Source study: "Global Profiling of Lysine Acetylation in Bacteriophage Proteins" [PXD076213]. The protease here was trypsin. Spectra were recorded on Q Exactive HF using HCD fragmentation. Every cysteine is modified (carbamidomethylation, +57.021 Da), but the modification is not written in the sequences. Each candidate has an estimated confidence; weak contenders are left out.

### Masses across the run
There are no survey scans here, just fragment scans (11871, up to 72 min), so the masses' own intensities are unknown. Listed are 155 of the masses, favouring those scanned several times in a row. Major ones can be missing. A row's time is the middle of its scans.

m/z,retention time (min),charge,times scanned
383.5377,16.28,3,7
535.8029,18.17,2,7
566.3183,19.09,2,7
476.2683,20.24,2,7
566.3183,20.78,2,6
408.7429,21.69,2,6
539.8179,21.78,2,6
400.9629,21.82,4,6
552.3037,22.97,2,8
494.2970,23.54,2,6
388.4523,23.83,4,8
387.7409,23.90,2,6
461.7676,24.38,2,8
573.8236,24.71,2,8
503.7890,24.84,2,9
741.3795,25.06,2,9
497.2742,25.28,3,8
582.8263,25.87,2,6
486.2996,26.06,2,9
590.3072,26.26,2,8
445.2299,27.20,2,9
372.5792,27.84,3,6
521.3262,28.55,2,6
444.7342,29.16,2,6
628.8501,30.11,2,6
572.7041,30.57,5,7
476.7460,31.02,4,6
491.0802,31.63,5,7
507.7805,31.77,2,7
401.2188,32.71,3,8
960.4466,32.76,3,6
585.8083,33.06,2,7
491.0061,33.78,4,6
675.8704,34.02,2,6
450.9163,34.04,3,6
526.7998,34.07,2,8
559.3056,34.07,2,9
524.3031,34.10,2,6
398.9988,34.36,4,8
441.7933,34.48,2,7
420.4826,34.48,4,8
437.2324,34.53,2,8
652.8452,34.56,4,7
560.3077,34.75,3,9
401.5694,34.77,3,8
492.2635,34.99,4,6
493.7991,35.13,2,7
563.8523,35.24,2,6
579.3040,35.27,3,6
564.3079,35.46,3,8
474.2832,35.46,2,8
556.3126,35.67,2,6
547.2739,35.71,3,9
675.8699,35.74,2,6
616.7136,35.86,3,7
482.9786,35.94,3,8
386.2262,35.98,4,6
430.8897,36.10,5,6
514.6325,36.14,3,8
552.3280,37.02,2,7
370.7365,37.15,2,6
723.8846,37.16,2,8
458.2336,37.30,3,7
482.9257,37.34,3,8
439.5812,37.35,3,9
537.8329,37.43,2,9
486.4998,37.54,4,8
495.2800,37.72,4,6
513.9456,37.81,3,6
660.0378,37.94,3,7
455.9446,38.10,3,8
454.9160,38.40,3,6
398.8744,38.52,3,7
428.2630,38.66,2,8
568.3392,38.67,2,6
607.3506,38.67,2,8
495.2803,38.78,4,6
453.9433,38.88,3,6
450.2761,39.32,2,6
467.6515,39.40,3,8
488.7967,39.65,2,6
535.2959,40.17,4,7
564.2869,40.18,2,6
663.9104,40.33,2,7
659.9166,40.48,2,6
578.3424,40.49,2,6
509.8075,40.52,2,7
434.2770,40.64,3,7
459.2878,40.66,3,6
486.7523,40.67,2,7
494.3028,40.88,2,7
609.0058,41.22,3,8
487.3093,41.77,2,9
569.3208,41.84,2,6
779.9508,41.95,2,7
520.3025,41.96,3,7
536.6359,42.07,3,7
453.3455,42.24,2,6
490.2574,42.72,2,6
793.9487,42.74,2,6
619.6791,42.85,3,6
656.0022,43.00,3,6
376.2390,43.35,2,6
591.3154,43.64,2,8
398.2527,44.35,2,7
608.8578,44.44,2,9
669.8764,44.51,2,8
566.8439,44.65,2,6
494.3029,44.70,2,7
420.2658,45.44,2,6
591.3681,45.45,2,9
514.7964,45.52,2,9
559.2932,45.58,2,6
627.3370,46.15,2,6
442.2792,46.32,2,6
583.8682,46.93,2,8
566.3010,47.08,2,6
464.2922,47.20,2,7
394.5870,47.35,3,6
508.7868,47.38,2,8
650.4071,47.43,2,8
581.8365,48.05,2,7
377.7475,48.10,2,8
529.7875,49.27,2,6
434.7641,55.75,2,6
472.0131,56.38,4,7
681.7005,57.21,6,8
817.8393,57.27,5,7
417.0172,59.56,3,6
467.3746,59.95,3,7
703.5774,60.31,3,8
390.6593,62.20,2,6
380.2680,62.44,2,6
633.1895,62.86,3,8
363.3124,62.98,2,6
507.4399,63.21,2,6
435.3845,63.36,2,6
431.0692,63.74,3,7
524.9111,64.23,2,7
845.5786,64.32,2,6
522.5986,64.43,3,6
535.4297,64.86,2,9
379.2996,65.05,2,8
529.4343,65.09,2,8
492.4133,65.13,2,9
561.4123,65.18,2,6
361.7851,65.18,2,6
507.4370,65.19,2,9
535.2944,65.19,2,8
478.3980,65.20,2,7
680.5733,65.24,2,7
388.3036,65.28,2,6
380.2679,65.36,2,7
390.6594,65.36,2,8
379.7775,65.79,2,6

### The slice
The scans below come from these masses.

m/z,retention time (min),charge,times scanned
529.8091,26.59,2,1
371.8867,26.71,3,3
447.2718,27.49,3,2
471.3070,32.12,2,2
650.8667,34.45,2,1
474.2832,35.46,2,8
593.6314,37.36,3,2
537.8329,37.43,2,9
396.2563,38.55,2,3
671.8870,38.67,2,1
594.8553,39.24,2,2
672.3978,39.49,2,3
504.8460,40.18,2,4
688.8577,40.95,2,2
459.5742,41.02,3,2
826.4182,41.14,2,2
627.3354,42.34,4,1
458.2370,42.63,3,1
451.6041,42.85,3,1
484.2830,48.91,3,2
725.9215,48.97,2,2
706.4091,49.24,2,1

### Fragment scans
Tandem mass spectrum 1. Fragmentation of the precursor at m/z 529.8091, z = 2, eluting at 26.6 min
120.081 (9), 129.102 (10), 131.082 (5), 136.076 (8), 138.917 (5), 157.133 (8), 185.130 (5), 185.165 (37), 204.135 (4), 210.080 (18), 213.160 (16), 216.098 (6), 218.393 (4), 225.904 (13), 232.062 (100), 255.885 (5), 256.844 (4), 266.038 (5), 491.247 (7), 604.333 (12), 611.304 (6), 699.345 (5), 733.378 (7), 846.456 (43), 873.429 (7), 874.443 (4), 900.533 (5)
Annotated peaks: 491.247 (y4), 604.333 (y5), 733.378 (y6), 846.456 (y7), 213.160 (b2), 129.102 (y1-H2O), 185.165 (a2)
Matches: {"IVLELNTEK": 0.90}

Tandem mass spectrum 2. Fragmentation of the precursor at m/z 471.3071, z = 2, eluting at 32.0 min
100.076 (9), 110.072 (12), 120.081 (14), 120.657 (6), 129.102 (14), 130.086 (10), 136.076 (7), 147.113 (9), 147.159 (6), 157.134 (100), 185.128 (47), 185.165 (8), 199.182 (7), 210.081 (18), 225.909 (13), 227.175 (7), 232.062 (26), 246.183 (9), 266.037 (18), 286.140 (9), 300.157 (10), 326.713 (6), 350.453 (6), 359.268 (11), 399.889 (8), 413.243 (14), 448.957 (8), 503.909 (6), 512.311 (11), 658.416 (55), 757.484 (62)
Annotated peaks: 147.113 (y1), 246.183 (y2), 359.268 (y3), 658.416 (y6), 757.484 (y7), 185.128 (b2), 129.102 (y1-H2O), 130.086 (y1-NH3), 157.134 (a2), 199.182 (IL-CO internal), 227.175 (IL internal), 286.140 (VGE internal), 300.157 (GEI internal), 413.243 (GEIL internal)
Matches: {"ALVGEILVK": 0.90}

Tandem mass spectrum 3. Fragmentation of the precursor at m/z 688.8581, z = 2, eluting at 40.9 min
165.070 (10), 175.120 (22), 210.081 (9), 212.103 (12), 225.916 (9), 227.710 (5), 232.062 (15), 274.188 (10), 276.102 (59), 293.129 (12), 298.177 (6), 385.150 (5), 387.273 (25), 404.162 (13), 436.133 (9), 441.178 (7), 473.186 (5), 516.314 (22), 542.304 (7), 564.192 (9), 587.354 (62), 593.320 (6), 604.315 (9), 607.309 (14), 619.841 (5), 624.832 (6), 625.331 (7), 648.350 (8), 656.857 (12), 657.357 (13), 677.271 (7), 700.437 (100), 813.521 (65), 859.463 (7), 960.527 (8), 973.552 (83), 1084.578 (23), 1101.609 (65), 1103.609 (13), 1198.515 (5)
Annotated peaks: 175.120 (y1), 274.188 (y2), 387.273 (y3), 516.314 (y4), 587.354 (y5), 700.437 (y6), 813.521 (y7), 973.552 (y8), 1101.609 (y9), 624.832 (y10++), 276.102 (b3), 404.162 (b4), 564.192 (b5), 677.271 (b6), 1084.578 (y9-NH3), 542.304 (y9-H2O++), 212.103 (b3-CH4SO), 656.857 (p-CH4SO++), 436.133 (M[Oxidation]QC internal), 625.331 (y10++ 13C), 657.357 (p-CH4SO++ 13C)
Matches: {"GAM[Oxidation]QCILAELVR": 0.99}

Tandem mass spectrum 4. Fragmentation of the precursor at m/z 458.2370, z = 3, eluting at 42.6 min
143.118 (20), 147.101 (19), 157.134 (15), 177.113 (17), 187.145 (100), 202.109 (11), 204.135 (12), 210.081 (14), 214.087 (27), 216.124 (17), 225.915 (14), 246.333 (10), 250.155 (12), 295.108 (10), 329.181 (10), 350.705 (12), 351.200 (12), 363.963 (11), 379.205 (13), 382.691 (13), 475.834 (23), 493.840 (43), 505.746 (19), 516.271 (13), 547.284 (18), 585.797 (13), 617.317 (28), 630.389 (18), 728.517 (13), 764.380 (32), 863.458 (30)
Annotated peaks: 379.205 (y3), 516.271 (y4), 617.317 (y5), 764.380 (y6), 382.691 (y6++), 863.458 (y7), 505.746 (y8++), 187.145 (a2)
Matches: {"TLFM[Oxidation]VFTHGFR via the M+1 peak": 0.99}

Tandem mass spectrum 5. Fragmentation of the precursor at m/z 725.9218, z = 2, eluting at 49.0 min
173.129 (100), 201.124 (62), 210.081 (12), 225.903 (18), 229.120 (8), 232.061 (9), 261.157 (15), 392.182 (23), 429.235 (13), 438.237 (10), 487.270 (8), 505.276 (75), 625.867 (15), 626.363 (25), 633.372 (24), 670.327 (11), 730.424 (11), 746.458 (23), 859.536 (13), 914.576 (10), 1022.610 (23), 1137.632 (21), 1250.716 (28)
Annotated peaks: 261.157 (y2), 505.276 (y4), 633.372 (y5), 746.458 (y6), 859.536 (y7), 1022.610 (y8), 1137.632 (y9), 1250.716 (y10), 625.867 (y10++), 201.124 (b2), 429.235 (b4), 487.270 (y4-H2O), 173.129 (a2), 229.120 (LD internal), 392.182 (LDY internal)
Matches: {"TVLDYLIKPFNK": 0.50, "TVLDYLLKPFNK": 0.50}
Mass alone cannot separate the I and L versions.

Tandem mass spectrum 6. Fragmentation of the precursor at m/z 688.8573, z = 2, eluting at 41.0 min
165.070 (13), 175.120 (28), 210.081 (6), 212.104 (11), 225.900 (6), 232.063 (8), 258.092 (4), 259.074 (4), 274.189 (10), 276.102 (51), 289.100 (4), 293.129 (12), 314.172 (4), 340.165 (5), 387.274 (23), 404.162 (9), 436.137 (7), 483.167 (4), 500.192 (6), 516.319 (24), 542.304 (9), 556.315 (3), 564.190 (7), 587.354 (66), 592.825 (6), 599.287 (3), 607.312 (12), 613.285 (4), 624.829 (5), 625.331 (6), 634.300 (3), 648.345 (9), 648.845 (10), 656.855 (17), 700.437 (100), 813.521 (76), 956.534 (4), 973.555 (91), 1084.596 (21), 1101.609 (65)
Same precursor as scan 3 and at about the same time. Shared peaks include that scan's y3, y4, y5, y6, y7, y8, y9 and y10++.
Annotated peaks: 175.120 (y1), 274.189 (y2), 387.274 (y3), 516.319 (y4), 587.354 (y5), 700.437 (y6), 813.521 (y7), 973.555 (y8), 1101.609 (y9), 624.829 (y10++), 276.102 (b3), 404.162 (b4), 564.190 (b5), 956.534 (y8-NH3), 1084.596 (y9-NH3), 542.304 (y9-H2O++), 592.825 (y10-CH4SO++), 212.104 (b3-CH4SO), 258.092 (b3-H2O), 340.165 (b4-CH4SO), 500.192 (b5-CH4SO), 656.855 (p-CH4SO++), 289.100 (QC internal), 314.172 (LAE internal), 436.137 (M[Oxidation]QC internal), 625.331 (y10++ 13C)
Matches: {"GAM[Oxidation]QCILAELVR": 0.99}

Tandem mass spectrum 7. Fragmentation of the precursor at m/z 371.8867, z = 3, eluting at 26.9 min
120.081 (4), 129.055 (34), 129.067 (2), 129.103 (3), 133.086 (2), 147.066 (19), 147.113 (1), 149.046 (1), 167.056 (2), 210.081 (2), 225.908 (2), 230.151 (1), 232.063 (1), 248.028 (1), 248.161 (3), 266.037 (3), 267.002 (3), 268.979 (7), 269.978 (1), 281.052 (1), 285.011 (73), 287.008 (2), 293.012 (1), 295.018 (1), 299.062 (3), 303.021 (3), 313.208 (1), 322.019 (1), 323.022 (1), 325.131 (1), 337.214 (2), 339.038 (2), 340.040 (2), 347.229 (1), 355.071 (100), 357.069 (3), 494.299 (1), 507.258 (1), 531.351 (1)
Annotated peaks: 147.113 (y1), 248.161 (y2), 347.229 (y3), 494.299 (y4), 129.103 (y1-H2O), 230.151 (y2-H2O), 120.081 (immonium F)
Matches: {"NAHLAIFVTK": 0.90}

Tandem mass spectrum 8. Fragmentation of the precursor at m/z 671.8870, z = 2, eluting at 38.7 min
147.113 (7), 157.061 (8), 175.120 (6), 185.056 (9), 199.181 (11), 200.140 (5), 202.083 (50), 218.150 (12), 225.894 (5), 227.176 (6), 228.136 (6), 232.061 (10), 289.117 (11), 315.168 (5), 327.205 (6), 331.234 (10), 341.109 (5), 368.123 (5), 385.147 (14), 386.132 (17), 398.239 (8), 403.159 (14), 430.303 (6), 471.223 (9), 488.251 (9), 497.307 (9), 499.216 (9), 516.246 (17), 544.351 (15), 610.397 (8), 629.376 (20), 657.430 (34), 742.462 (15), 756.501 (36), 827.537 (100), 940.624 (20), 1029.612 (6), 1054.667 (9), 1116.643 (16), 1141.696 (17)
Annotated peaks: 147.113 (y1), 218.150 (y2), 331.234 (y3), 430.303 (y4), 544.351 (y5), 657.430 (y6), 756.501 (y7), 827.537 (y8), 940.624 (y9), 1054.667 (y10), 1141.696 (y11), 202.083 (b2), 289.117 (b3), 403.159 (b4), 516.246 (b5), 200.140 (y2-H2O), 185.056 (b2-NH3), 385.147 (b4-H2O), 386.132 (b4-NH3), 499.216 (b5-NH3), 488.251 (a5), 228.136 (NI internal), 315.168 (SNI internal), 327.205 (VLN internal), 398.239 (NIAV internal)
Matches: {"SNSNIAVLNVLAK": 0.45, "SNSNLAVLNVLAK": 0.45}
Mass alone cannot separate the I and L versions.

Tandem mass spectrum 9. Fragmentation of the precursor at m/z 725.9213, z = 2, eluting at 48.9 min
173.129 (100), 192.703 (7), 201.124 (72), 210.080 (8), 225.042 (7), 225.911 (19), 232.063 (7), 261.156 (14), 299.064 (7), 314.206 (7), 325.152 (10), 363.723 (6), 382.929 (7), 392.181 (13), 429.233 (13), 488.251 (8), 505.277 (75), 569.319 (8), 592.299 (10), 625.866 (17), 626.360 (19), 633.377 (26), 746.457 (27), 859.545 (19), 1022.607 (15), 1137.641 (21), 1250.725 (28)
Annotated peaks: 261.156 (y2), 505.277 (y4), 633.377 (y5), 746.457 (y6), 859.545 (y7), 1022.607 (y8), 1137.641 (y9), 569.319 (y9++), 1250.725 (y10), 625.866 (y10++), 201.124 (b2), 314.206 (b3), 429.233 (b4), 592.299 (b5), 488.251 (y4-NH3), 173.129 (a2), 392.181 (LDY internal)
Matches: {"TVLDYLIKPFNK": 0.50, "TVLDYLLKPFNK": 0.50}
Mass alone cannot separate the I and L versions.

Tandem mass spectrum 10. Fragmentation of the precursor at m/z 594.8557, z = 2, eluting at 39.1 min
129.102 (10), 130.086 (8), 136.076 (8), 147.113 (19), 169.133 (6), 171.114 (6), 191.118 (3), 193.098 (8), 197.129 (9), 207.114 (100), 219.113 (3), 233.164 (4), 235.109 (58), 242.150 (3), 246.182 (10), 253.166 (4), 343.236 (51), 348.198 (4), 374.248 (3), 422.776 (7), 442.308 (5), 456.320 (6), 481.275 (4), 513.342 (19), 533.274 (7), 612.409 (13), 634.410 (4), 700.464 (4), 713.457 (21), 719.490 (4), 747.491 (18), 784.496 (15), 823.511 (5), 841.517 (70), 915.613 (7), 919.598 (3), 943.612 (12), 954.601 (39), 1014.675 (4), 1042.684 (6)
Annotated peaks: 147.113 (y1), 246.182 (y2), 343.236 (y3), 456.320 (y4), 513.342 (y5), 612.409 (y6), 713.457 (y7), 784.496 (y8), 841.517 (y9), 954.601 (y10), 235.109 (b2), 129.102 (y1-H2O), 130.086 (y1-NH3), 823.511 (y9-H2O), 207.114 (a2), 169.133 (PV-CO internal), 171.114 (LG internal), 197.129 (PV internal), 242.150 (LGA internal)
Matches: {"SFLGATVGLPVK": 0.99}

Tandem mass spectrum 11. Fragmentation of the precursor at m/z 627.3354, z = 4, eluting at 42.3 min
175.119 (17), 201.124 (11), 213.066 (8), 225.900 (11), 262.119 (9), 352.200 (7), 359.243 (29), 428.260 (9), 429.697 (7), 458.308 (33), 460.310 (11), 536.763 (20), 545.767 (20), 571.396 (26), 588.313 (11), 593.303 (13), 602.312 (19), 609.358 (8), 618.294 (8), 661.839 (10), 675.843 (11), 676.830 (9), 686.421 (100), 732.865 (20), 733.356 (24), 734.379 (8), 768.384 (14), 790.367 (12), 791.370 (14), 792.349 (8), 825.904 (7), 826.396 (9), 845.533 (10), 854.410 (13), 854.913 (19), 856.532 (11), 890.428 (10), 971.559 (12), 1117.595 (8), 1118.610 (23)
Annotated peaks: 175.119 (y1), 359.243 (y3), 458.308 (y4), 571.396 (y5), 686.421 (y6), 856.532 (y8), 971.559 (y9), 352.200 (b3), 545.767 (b10++), 602.312 (b11++), 675.843 (b12++), 732.865 (b13++), 768.384 (b14++), 825.904 (b15++), 854.410 (b16++), 536.763 (b10-H2O++), 593.303 (b11-H2O++), 262.119 (FN internal), 854.913 (b16++ 13C)
Matches: {"ITHVQDHTGTIFNADGIDLVALR": 0.99}

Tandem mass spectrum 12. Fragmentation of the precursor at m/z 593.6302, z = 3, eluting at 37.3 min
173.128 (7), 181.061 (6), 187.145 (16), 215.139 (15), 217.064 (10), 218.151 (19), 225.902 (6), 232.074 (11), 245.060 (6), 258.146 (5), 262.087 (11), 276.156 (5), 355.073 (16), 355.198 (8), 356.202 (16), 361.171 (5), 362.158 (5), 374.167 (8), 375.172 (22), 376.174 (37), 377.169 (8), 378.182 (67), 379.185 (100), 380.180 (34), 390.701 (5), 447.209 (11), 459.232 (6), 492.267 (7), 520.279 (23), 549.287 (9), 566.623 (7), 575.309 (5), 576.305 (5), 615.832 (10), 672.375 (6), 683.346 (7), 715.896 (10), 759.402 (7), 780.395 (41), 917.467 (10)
Annotated peaks: 276.156 (y2), 520.279 (y4), 683.346 (y5), 780.395 (y6), 390.701 (y6++), 917.467 (y7), 459.232 (y7++), 615.832 (y10++), 672.375 (y11++), 715.896 (y12++), 759.402 (y13++), 262.087 (b2), 258.146 (y2-H2O), 245.060 (b2-NH3)
Matches: {"M[Oxidation]NSSLSLLHPYPFEK": 0.99}

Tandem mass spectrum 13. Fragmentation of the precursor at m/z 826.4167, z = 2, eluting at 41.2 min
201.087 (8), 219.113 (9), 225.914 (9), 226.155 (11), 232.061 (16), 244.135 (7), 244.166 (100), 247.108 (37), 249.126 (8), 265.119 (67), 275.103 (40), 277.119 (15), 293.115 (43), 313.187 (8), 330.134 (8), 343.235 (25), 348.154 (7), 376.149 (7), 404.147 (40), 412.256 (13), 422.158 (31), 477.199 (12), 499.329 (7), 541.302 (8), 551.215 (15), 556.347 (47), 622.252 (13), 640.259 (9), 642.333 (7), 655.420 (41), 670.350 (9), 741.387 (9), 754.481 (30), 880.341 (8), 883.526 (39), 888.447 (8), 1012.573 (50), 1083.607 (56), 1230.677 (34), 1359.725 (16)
Annotated peaks: 244.166 (y2), 343.235 (y3), 499.329 (y5), 556.347 (y6), 655.420 (y7), 754.481 (y8), 883.526 (y9), 1012.573 (y10), 1083.607 (y11), 1230.677 (y12), 1359.725 (y13), 293.115 (b2), 422.158 (b3), 640.259 (b5), 226.155 (y2-H2O), 275.103 (b2-H2O), 404.147 (b3-H2O), 551.215 (b4-H2O), 622.252 (b5-H2O), 880.341 (b7-H2O), 265.119 (a2), 201.087 (AE internal), 219.113 (FA internal), 249.126 (EF-CO internal), 277.119 (EF internal), 313.187 (VVGG internal), 330.134 (AEE internal), 477.199 (EFAE internal)
Matches: {"EYEFAEEVVGGVVPK": 0.99}

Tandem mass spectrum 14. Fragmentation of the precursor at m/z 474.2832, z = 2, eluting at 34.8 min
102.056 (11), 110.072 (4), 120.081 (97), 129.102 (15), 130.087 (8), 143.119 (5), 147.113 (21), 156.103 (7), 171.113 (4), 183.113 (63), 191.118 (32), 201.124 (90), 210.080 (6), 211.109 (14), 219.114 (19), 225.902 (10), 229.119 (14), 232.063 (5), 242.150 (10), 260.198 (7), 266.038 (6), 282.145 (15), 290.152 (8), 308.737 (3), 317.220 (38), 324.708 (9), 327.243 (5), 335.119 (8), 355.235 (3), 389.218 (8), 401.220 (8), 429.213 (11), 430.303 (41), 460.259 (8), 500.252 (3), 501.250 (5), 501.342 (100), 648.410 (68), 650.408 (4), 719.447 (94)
Annotated peaks: 147.113 (y1), 260.198 (y2), 317.220 (y3), 430.303 (y4), 501.342 (y5), 648.410 (y6), 324.708 (y6++), 719.447 (y7), 229.119 (b2), 129.102 (y1-H2O), 130.087 (y1-NH3), 211.109 (b2-H2O), 282.145 (b3-H2O), 429.213 (b4-H2O), 500.252 (b5-H2O), 102.056 (a1), 201.124 (a2), 143.119 (VA-CO internal), 171.113 (VA internal), 191.118 (AF-CO internal), 219.114 (AF internal), 242.150 (ALG internal), 290.152 (AFA internal), 355.235 (ALGL internal), 389.218 (VAFA internal), 120.081 (immonium F)
Matches: {"EVAFALGLK": 0.99}

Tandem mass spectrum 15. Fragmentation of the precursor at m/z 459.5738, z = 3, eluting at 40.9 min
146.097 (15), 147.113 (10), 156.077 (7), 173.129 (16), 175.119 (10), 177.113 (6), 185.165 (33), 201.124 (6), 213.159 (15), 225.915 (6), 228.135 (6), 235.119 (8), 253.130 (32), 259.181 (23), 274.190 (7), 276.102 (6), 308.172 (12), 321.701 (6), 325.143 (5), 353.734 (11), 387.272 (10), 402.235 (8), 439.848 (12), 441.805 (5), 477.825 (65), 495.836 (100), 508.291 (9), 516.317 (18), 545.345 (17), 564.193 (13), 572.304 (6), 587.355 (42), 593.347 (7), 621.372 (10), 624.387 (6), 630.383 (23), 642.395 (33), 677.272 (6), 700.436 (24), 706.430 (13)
Same neutral mass as scan 6, at another charge and at about the same time. Recurring here: that scan's b3, b5, y1, y2, y3, y4, y5 and y6.
Annotated peaks: 175.119 (y1), 274.190 (y2), 387.272 (y3), 516.317 (y4), 587.355 (y5), 700.436 (y6), 276.102 (b3), 564.193 (b5), 677.272 (b6)
Matches: {"GAM[Oxidation]QCILAELVR": 0.99}

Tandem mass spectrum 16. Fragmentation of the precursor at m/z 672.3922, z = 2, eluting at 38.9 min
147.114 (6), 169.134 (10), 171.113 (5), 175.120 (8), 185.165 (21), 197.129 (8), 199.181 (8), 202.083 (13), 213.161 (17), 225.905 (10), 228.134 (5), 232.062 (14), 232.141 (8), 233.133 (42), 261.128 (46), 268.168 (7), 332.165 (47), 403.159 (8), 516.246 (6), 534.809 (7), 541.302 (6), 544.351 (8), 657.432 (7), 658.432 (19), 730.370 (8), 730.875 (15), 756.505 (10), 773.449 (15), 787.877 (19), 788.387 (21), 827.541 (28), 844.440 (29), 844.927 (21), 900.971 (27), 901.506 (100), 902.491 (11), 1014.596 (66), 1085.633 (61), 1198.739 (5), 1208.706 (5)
Annotated peaks: 147.114 (y1), 544.351 (y5), 657.432 (y6), 756.505 (y7), 827.541 (y8), 202.083 (b2), 403.159 (b4), 516.246 (b5), 658.432 (y6 13C)
Matches: {"SNSNIAVLNVLAK via the M+1 peak": 0.45, "SNSNLAVLNVLAK via the M+1 peak": 0.45}
Mass alone cannot separate the I and L versions.

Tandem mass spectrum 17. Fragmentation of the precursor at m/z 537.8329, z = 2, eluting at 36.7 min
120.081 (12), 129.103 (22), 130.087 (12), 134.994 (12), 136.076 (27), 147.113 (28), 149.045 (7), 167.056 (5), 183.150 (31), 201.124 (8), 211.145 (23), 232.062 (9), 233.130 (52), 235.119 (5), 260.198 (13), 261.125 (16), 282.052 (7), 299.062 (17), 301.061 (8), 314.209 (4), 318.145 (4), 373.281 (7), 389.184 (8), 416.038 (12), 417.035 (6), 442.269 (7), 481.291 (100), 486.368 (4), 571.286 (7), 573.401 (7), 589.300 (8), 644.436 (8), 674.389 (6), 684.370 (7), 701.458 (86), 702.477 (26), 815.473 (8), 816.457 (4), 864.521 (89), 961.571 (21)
Annotated peaks: 147.113 (y1), 260.198 (y2), 373.281 (y3), 486.368 (y4), 573.401 (y5), 644.436 (y6), 701.458 (y7), 864.521 (y8), 961.571 (y9), 481.291 (y9++), 211.145 (b2), 589.300 (b6), 815.473 (b8), 129.103 (y1-H2O), 130.087 (y1-NH3), 314.209 (y6-NH3++), 571.286 (b6-H2O), 684.370 (b7-H2O), 183.150 (a2), 201.124 (SI internal), 233.130 (PY-CO internal), 261.125 (PY internal), 318.145 (PYG internal), 389.184 (PYGA internal), 136.076 (immonium Y)
Matches: {"LPYGASILIK": 0.50, "LPYGASILLK": 0.50}
Mass alone cannot separate the I and L versions.

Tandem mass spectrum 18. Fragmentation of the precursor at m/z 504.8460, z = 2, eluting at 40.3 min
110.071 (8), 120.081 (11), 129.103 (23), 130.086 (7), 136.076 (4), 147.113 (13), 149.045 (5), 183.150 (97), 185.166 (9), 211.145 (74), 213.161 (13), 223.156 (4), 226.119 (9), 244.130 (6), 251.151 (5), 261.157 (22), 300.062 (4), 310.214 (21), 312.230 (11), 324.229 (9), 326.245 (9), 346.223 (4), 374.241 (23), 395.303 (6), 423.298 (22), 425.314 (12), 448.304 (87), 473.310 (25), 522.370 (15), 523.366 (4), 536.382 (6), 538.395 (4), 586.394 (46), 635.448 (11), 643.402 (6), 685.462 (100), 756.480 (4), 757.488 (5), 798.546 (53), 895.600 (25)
Annotated peaks: 147.113 (y1), 261.157 (y2), 374.241 (y3), 473.310 (y4), 586.394 (y5), 685.462 (y6), 798.546 (y7), 895.600 (y8), 448.304 (y8++), 211.145 (b2), 324.229 (b3), 423.298 (b4), 536.382 (b5), 635.448 (b6), 129.103 (y1-H2O), 130.086 (y1-NH3), 244.130 (y2-NH3), 183.150 (a2), 395.303 (a4), 185.166 (IV-CO internal), 213.161 (IV internal), 310.214 (PIV internal), 312.230 (VLV internal), 326.245 (IVL internal), 425.314 (IVLV internal), 522.370 (PIVLV internal)
Matches: {"LPIVLVLNK": 0.99}

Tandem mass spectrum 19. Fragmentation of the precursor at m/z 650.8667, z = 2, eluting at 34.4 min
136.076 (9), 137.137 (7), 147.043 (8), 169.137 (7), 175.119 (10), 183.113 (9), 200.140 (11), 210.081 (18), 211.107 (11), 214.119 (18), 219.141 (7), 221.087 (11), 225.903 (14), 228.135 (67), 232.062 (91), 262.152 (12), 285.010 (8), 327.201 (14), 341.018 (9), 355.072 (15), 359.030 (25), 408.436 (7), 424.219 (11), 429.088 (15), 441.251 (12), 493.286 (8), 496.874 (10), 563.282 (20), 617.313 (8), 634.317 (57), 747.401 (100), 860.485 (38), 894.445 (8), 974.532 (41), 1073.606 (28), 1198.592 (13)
Annotated peaks: 175.119 (y1), 262.152 (y2), 563.282 (y5), 634.317 (y6), 747.401 (y7), 860.485 (y8), 974.532 (y9), 1073.606 (y10), 228.135 (b2), 327.201 (b3), 441.251 (b4), 211.107 (b2-NH3), 424.219 (b4-NH3), 200.140 (a2), 214.119 (NV internal)
Matches: {"LNVNILATAESR": 0.50, "LNVNIIATAESR": 0.50}
Mass alone cannot separate the I and L versions.

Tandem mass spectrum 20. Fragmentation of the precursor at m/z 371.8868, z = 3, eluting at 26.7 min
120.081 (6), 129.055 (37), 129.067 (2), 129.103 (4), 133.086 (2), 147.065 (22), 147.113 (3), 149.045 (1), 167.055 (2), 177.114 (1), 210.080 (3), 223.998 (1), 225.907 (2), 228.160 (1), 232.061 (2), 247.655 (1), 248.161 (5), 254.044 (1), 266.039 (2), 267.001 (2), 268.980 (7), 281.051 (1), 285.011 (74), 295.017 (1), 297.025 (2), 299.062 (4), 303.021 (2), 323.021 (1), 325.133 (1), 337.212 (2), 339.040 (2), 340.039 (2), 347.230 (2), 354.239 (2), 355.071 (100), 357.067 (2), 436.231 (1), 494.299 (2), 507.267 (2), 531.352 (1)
Same precursor as scan 7 and at about the same time. The peaks in common include scan 7's y1, y2, y3 and y4.
Annotated peaks: 147.113 (y1), 248.161 (y2), 347.230 (y3), 494.299 (y4), 247.655 (y4++), 436.231 (b4), 507.267 (b5), 129.103 (y1-H2O), 120.081 (immonium F)
Matches: {"NAHLAIFVTK": 0.90}

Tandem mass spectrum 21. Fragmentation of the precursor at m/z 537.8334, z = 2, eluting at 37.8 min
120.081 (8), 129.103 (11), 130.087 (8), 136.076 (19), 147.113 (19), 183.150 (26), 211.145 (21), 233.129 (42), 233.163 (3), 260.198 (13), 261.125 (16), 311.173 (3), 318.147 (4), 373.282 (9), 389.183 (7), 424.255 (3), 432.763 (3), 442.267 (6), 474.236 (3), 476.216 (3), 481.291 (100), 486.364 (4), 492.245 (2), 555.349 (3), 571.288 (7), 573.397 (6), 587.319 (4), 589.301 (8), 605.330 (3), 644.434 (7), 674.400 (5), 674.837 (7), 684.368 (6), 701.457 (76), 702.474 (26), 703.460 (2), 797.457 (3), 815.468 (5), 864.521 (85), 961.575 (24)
Annotated peaks: 147.113 (y1), 260.198 (y2), 373.282 (y3), 486.364 (y4), 573.397 (y5), 644.434 (y6), 701.457 (y7), 864.521 (y8), 432.763 (y8++), 961.575 (y9), 481.291 (y9++), 211.145 (b2), 589.301 (b6), 815.468 (b8), 129.103 (y1-H2O), 130.087 (y1-NH3), 424.255 (y8-NH3++), 571.288 (b6-H2O), 684.368 (b7-H2O), 797.457 (b8-H2O), 183.150 (a2), 233.129 (PY-CO internal), 261.125 (PY internal), 318.147 (PYG internal), 389.183 (PYGA internal), 476.216 (PYGAS internal), 136.076 (immonium Y)
Matches: {"LPYGASILIK": 0.50, "LPYGASILLK": 0.50}
Mass alone cannot separate the I and L versions.

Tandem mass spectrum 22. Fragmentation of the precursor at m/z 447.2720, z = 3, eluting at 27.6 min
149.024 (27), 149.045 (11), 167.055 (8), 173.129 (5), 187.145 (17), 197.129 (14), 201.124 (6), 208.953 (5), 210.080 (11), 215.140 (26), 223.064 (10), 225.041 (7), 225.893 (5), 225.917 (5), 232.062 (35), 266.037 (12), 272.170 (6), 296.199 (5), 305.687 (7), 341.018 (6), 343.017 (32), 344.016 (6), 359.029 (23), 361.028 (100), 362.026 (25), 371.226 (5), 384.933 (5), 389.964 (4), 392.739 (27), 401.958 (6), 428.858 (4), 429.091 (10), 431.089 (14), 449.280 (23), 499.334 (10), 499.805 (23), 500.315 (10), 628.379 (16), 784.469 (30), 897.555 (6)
Annotated peaks: 272.170 (y2), 499.334 (y4), 628.379 (y5), 784.469 (y7), 392.739 (y7++), 897.555 (y8), 449.280 (y8++), 499.805 (y9++), 305.687 (y5-H2O++), 215.140 (a2)
Matches: {"EIVTLGVEVKPR": 0.99}

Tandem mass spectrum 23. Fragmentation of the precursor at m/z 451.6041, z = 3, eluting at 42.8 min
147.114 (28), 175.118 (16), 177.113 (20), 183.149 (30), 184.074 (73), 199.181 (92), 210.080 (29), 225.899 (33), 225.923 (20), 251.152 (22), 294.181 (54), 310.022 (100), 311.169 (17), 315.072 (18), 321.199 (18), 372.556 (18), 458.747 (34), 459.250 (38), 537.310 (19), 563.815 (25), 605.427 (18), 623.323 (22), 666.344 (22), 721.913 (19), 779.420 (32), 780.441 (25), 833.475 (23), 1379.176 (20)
Annotated peaks: 147.114 (y1), 294.181 (y2), 666.344 (y6), 458.747 (y8++), 563.815 (y10++), 199.181 (a2), 459.250 (y8++ 13C)
Matches: {"LLPIHLSGLDFK": 0.98}

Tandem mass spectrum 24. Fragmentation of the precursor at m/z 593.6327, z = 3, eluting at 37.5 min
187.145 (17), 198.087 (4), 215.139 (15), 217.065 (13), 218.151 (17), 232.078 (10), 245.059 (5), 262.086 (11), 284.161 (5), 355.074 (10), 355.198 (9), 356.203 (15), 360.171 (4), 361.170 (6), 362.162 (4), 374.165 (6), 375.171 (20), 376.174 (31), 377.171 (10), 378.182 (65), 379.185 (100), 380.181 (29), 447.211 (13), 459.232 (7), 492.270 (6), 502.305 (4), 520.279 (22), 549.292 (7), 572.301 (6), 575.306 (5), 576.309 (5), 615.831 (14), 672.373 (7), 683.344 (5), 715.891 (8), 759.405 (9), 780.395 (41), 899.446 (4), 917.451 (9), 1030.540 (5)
Same precursor as scan 12 and at about the same time. The peaks in common include scan 12's y5, y6, y7, y7++, y10++, y11++, y12++ and y13++.
Annotated peaks: 520.279 (y4), 683.344 (y5), 780.395 (y6), 917.451 (y7), 459.232 (y7++), 1030.540 (y8), 615.831 (y10++), 672.373 (y11++), 715.891 (y12++), 759.405 (y13++), 262.086 (b2), 899.446 (y7-H2O), 198.087 (b2-CH4SO), 245.059 (b2-NH3), 572.301 (p-CH4SO+++)
Matches: {"M[Oxidation]NSSLSLLHPYPFEK": 0.99}

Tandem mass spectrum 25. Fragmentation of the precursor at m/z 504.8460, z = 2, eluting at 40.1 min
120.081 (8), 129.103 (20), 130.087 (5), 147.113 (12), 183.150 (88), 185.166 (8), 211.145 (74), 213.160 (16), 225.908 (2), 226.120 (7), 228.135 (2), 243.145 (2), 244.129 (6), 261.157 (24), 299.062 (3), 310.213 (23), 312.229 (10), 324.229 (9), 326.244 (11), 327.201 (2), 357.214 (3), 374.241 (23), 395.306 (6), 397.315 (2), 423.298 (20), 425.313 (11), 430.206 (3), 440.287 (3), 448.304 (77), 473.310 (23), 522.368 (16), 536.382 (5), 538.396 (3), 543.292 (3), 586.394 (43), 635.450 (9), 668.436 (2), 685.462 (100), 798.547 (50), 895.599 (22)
The same precursor as scan 18 and at about the same time. The peaks in common include scan 18's y2, y3, y4, y5, y6, y7, y8 and y8++.
Annotated peaks: 147.113 (y1), 261.157 (y2), 374.241 (y3), 473.310 (y4), 586.394 (y5), 685.462 (y6), 798.547 (y7), 895.599 (y8), 448.304 (y8++), 211.145 (b2), 324.229 (b3), 423.298 (b4), 536.382 (b5), 635.450 (b6), 129.103 (y1-H2O), 130.087 (y1-NH3), 243.145 (y2-H2O), 244.129 (y2-NH3), 357.214 (y3-NH3), 668.436 (y6-NH3), 183.150 (a2), 395.306 (a4), 185.166 (IV-CO internal), 213.160 (IV internal), 228.135 (LN internal), 310.213 (PIV internal), 312.229 (VLV internal), 326.244 (IVL internal), 327.201 (VLN internal), 425.313 (IVLV internal), 440.287 (LVLN internal), 522.368 (PIVLV internal)
Matches: {"LPIVLVLNK": 0.99}

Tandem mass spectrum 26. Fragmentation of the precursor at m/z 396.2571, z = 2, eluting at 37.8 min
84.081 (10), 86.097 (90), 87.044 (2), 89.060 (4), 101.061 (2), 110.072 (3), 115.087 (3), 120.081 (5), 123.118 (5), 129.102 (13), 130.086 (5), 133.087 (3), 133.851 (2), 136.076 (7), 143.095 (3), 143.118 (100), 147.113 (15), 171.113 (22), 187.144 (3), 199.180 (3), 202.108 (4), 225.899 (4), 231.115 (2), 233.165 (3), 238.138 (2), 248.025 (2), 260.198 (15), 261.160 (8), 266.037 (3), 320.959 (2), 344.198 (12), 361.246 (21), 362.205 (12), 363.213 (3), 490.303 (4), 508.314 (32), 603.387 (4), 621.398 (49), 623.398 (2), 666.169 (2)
Annotated peaks: 147.113 (y1), 260.198 (y2), 361.246 (y3), 508.314 (y4), 621.398 (y5), 171.113 (b2), 129.102 (y1-H2O), 130.086 (y1-NH3), 490.303 (y4-H2O), 603.387 (y5-H2O), 143.118 (a2), 233.165 (LF-CO internal), 261.160 (LF internal), 84.081 (immonium K-NH3), 86.097 (immonium L/I), 120.081 (immonium F)
Matches: {"GLLFTLK": 0.45, "GILFTLK": 0.45}
Mass alone cannot separate the I and L versions.

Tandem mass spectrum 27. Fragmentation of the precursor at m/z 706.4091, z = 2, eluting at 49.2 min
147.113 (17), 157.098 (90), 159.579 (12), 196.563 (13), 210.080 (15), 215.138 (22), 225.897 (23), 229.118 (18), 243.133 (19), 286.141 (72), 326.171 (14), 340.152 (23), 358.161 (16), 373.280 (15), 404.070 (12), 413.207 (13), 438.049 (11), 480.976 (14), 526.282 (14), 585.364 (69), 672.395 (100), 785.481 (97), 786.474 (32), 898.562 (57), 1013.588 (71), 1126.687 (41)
Annotated peaks: 147.113 (y1), 373.280 (y3), 585.364 (y5), 672.395 (y6), 785.481 (y7), 898.562 (y8), 1013.588 (y9), 1126.687 (y10), 157.098 (b2), 286.141 (b3), 215.138 (EL-CO internal), 229.118 (VE internal), 243.133 (EL internal), 326.171 (PDL internal), 340.152 (ELD-H2O internal), 358.161 (ELD internal), 413.207 (LSPD internal)
Matches: {"GVELDLLSPDLLK": 0.99}

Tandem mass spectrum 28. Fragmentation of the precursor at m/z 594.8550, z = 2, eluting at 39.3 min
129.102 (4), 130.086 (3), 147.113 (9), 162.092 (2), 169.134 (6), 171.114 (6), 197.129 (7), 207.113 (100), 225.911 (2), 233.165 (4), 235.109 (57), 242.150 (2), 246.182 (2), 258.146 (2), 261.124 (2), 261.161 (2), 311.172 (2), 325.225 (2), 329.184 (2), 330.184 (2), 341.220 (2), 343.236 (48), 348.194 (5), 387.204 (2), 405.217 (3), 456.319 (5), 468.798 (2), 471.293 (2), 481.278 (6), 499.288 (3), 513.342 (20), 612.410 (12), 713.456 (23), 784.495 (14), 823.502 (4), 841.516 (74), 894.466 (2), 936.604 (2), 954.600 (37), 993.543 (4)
The same precursor as scan 10 and at about the same time. Shared peaks include scan 10's y3, y4, y5, y6, y7, y8, y9 and y10.
Annotated peaks: 147.113 (y1), 246.182 (y2), 343.236 (y3), 456.319 (y4), 513.342 (y5), 612.410 (y6), 713.456 (y7), 784.495 (y8), 841.516 (y9), 954.600 (y10), 235.109 (b2), 348.194 (b3), 405.217 (b4), 129.102 (y1-H2O), 130.086 (y1-NH3), 325.225 (y3-H2O), 823.502 (y9-H2O), 468.798 (y10-H2O++), 330.184 (b3-H2O), 387.204 (b4-H2O), 207.113 (a2), 169.134 (PV-CO internal), 171.114 (LG internal), 197.129 (PV internal), 233.165 (FL-CO internal), 242.150 (LGA internal), 258.146 (TVG internal), 261.161 (FL internal), 329.184 (GATV internal)
Matches: {"SFLGATVGLPVK": 0.99}

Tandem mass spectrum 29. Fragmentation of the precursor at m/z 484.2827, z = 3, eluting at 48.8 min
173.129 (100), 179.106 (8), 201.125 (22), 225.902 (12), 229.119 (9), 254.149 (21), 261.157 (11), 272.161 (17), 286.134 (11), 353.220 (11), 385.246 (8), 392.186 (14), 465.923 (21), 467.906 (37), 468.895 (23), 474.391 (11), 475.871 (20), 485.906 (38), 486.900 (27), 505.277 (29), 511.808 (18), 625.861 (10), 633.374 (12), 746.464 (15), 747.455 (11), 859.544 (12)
Annotated peaks: 261.157 (y2), 505.277 (y4), 633.374 (y5), 746.464 (y6), 859.544 (y7), 511.808 (y8++), 625.861 (y10++), 201.125 (b2), 173.129 (a2), 229.119 (LD internal), 392.186 (LDY internal)
Matches: {"TVLDYLIKPFNK": 0.50, "TVLDYLLKPFNK": 0.50}
Mass alone cannot separate the I and L versions.

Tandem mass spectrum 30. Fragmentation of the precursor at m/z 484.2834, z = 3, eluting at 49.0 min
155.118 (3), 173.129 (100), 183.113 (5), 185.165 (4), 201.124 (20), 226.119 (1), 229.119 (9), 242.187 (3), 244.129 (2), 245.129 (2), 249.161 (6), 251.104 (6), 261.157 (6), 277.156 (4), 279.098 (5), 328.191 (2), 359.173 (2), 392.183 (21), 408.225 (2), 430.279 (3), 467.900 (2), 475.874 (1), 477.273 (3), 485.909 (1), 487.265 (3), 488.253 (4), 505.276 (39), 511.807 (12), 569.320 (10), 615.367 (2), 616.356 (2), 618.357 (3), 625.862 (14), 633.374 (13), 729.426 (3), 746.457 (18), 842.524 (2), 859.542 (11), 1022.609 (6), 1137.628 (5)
Annotated peaks: 261.157 (y2), 408.225 (y3), 505.276 (y4), 633.374 (y5), 746.457 (y6), 859.542 (y7), 430.279 (y7++), 1022.609 (y8), 511.807 (y8++), 1137.628 (y9), 569.320 (y9++), 625.862 (y10++), 201.124 (b2), 244.129 (y2-NH3), 487.265 (y4-H2O), 488.253 (y4-NH3), 729.426 (y6-NH3), 842.524 (y7-NH3), 183.113 (b2-H2O), 173.129 (a2), 229.119 (LD internal), 242.187 (IK internal), 245.129 (PF internal), 249.161 (YL-CO internal), 251.104 (DY-CO internal), 277.156 (YL internal), 279.098 (DY internal), 359.173 (PFN internal), 392.183 (LDY internal)
Matches: {"TVLDYLIKPFNK": 0.50, "TVLDYLLKPFNK": 0.50}
Mass alone cannot separate the I and L versions.

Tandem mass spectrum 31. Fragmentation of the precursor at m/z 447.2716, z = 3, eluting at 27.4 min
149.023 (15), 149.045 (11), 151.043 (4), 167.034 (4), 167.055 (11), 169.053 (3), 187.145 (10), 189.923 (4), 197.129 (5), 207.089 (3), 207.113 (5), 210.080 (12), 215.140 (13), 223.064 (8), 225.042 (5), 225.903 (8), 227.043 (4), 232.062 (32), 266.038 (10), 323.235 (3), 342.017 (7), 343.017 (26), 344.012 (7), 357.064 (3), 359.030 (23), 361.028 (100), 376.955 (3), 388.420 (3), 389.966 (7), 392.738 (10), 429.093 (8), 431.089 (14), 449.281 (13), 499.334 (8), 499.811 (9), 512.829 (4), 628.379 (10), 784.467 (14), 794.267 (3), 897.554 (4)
The same precursor as scan 22 and at about the same time. Recurring here: scan 22's y4, y5, y7, y7++, y8 and y8++.
Annotated peaks: 499.334 (y4), 628.379 (y5), 784.467 (y7), 392.738 (y7++), 897.554 (y8), 449.281 (y8++), 215.140 (a2)
Matches: {"EIVTLGVEVKPR": 0.90}

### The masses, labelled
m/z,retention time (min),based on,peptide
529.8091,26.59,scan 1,IVLELNTEK
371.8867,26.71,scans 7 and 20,NAHLAIFVTK
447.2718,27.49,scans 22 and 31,EIVTLGVEVKPR
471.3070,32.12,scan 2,ALVGEILVK
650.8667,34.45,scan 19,LNVNILATAESR (I or L uncertain)
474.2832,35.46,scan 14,EVAFALGLK
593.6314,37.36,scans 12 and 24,M[Oxidation]NSSLSLLHPYPFEK
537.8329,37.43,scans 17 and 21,LPYGASILIK (I or L uncertain)
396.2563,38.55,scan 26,GLLFTLK (I or L uncertain)
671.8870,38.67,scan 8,SNSNIAVLNVLAK (I or L uncertain)
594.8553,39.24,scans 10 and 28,SFLGATVGLPVK
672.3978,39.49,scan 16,SNSNIAVLNVLAK via the M+1 peak (I or L uncertain)
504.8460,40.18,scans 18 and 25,LPIVLVLNK
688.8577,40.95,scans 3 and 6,GAM[Oxidation]QCILAELVR
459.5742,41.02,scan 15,GAM[Oxidation]QCILAELVR
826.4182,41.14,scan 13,EYEFAEEVVGGVVPK
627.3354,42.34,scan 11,ITHVQDHTGTIFNADGIDLVALR
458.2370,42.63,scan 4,TLFM[Oxidation]VFTHGFR via the M+1 peak
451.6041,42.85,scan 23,LLPIHLSGLDFK
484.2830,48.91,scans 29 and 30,TVLDYLIKPFNK (I or L uncertain)
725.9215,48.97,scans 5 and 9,TVLDYLIKPFNK (I or L uncertain)
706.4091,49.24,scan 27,GVELDLLSPDLLK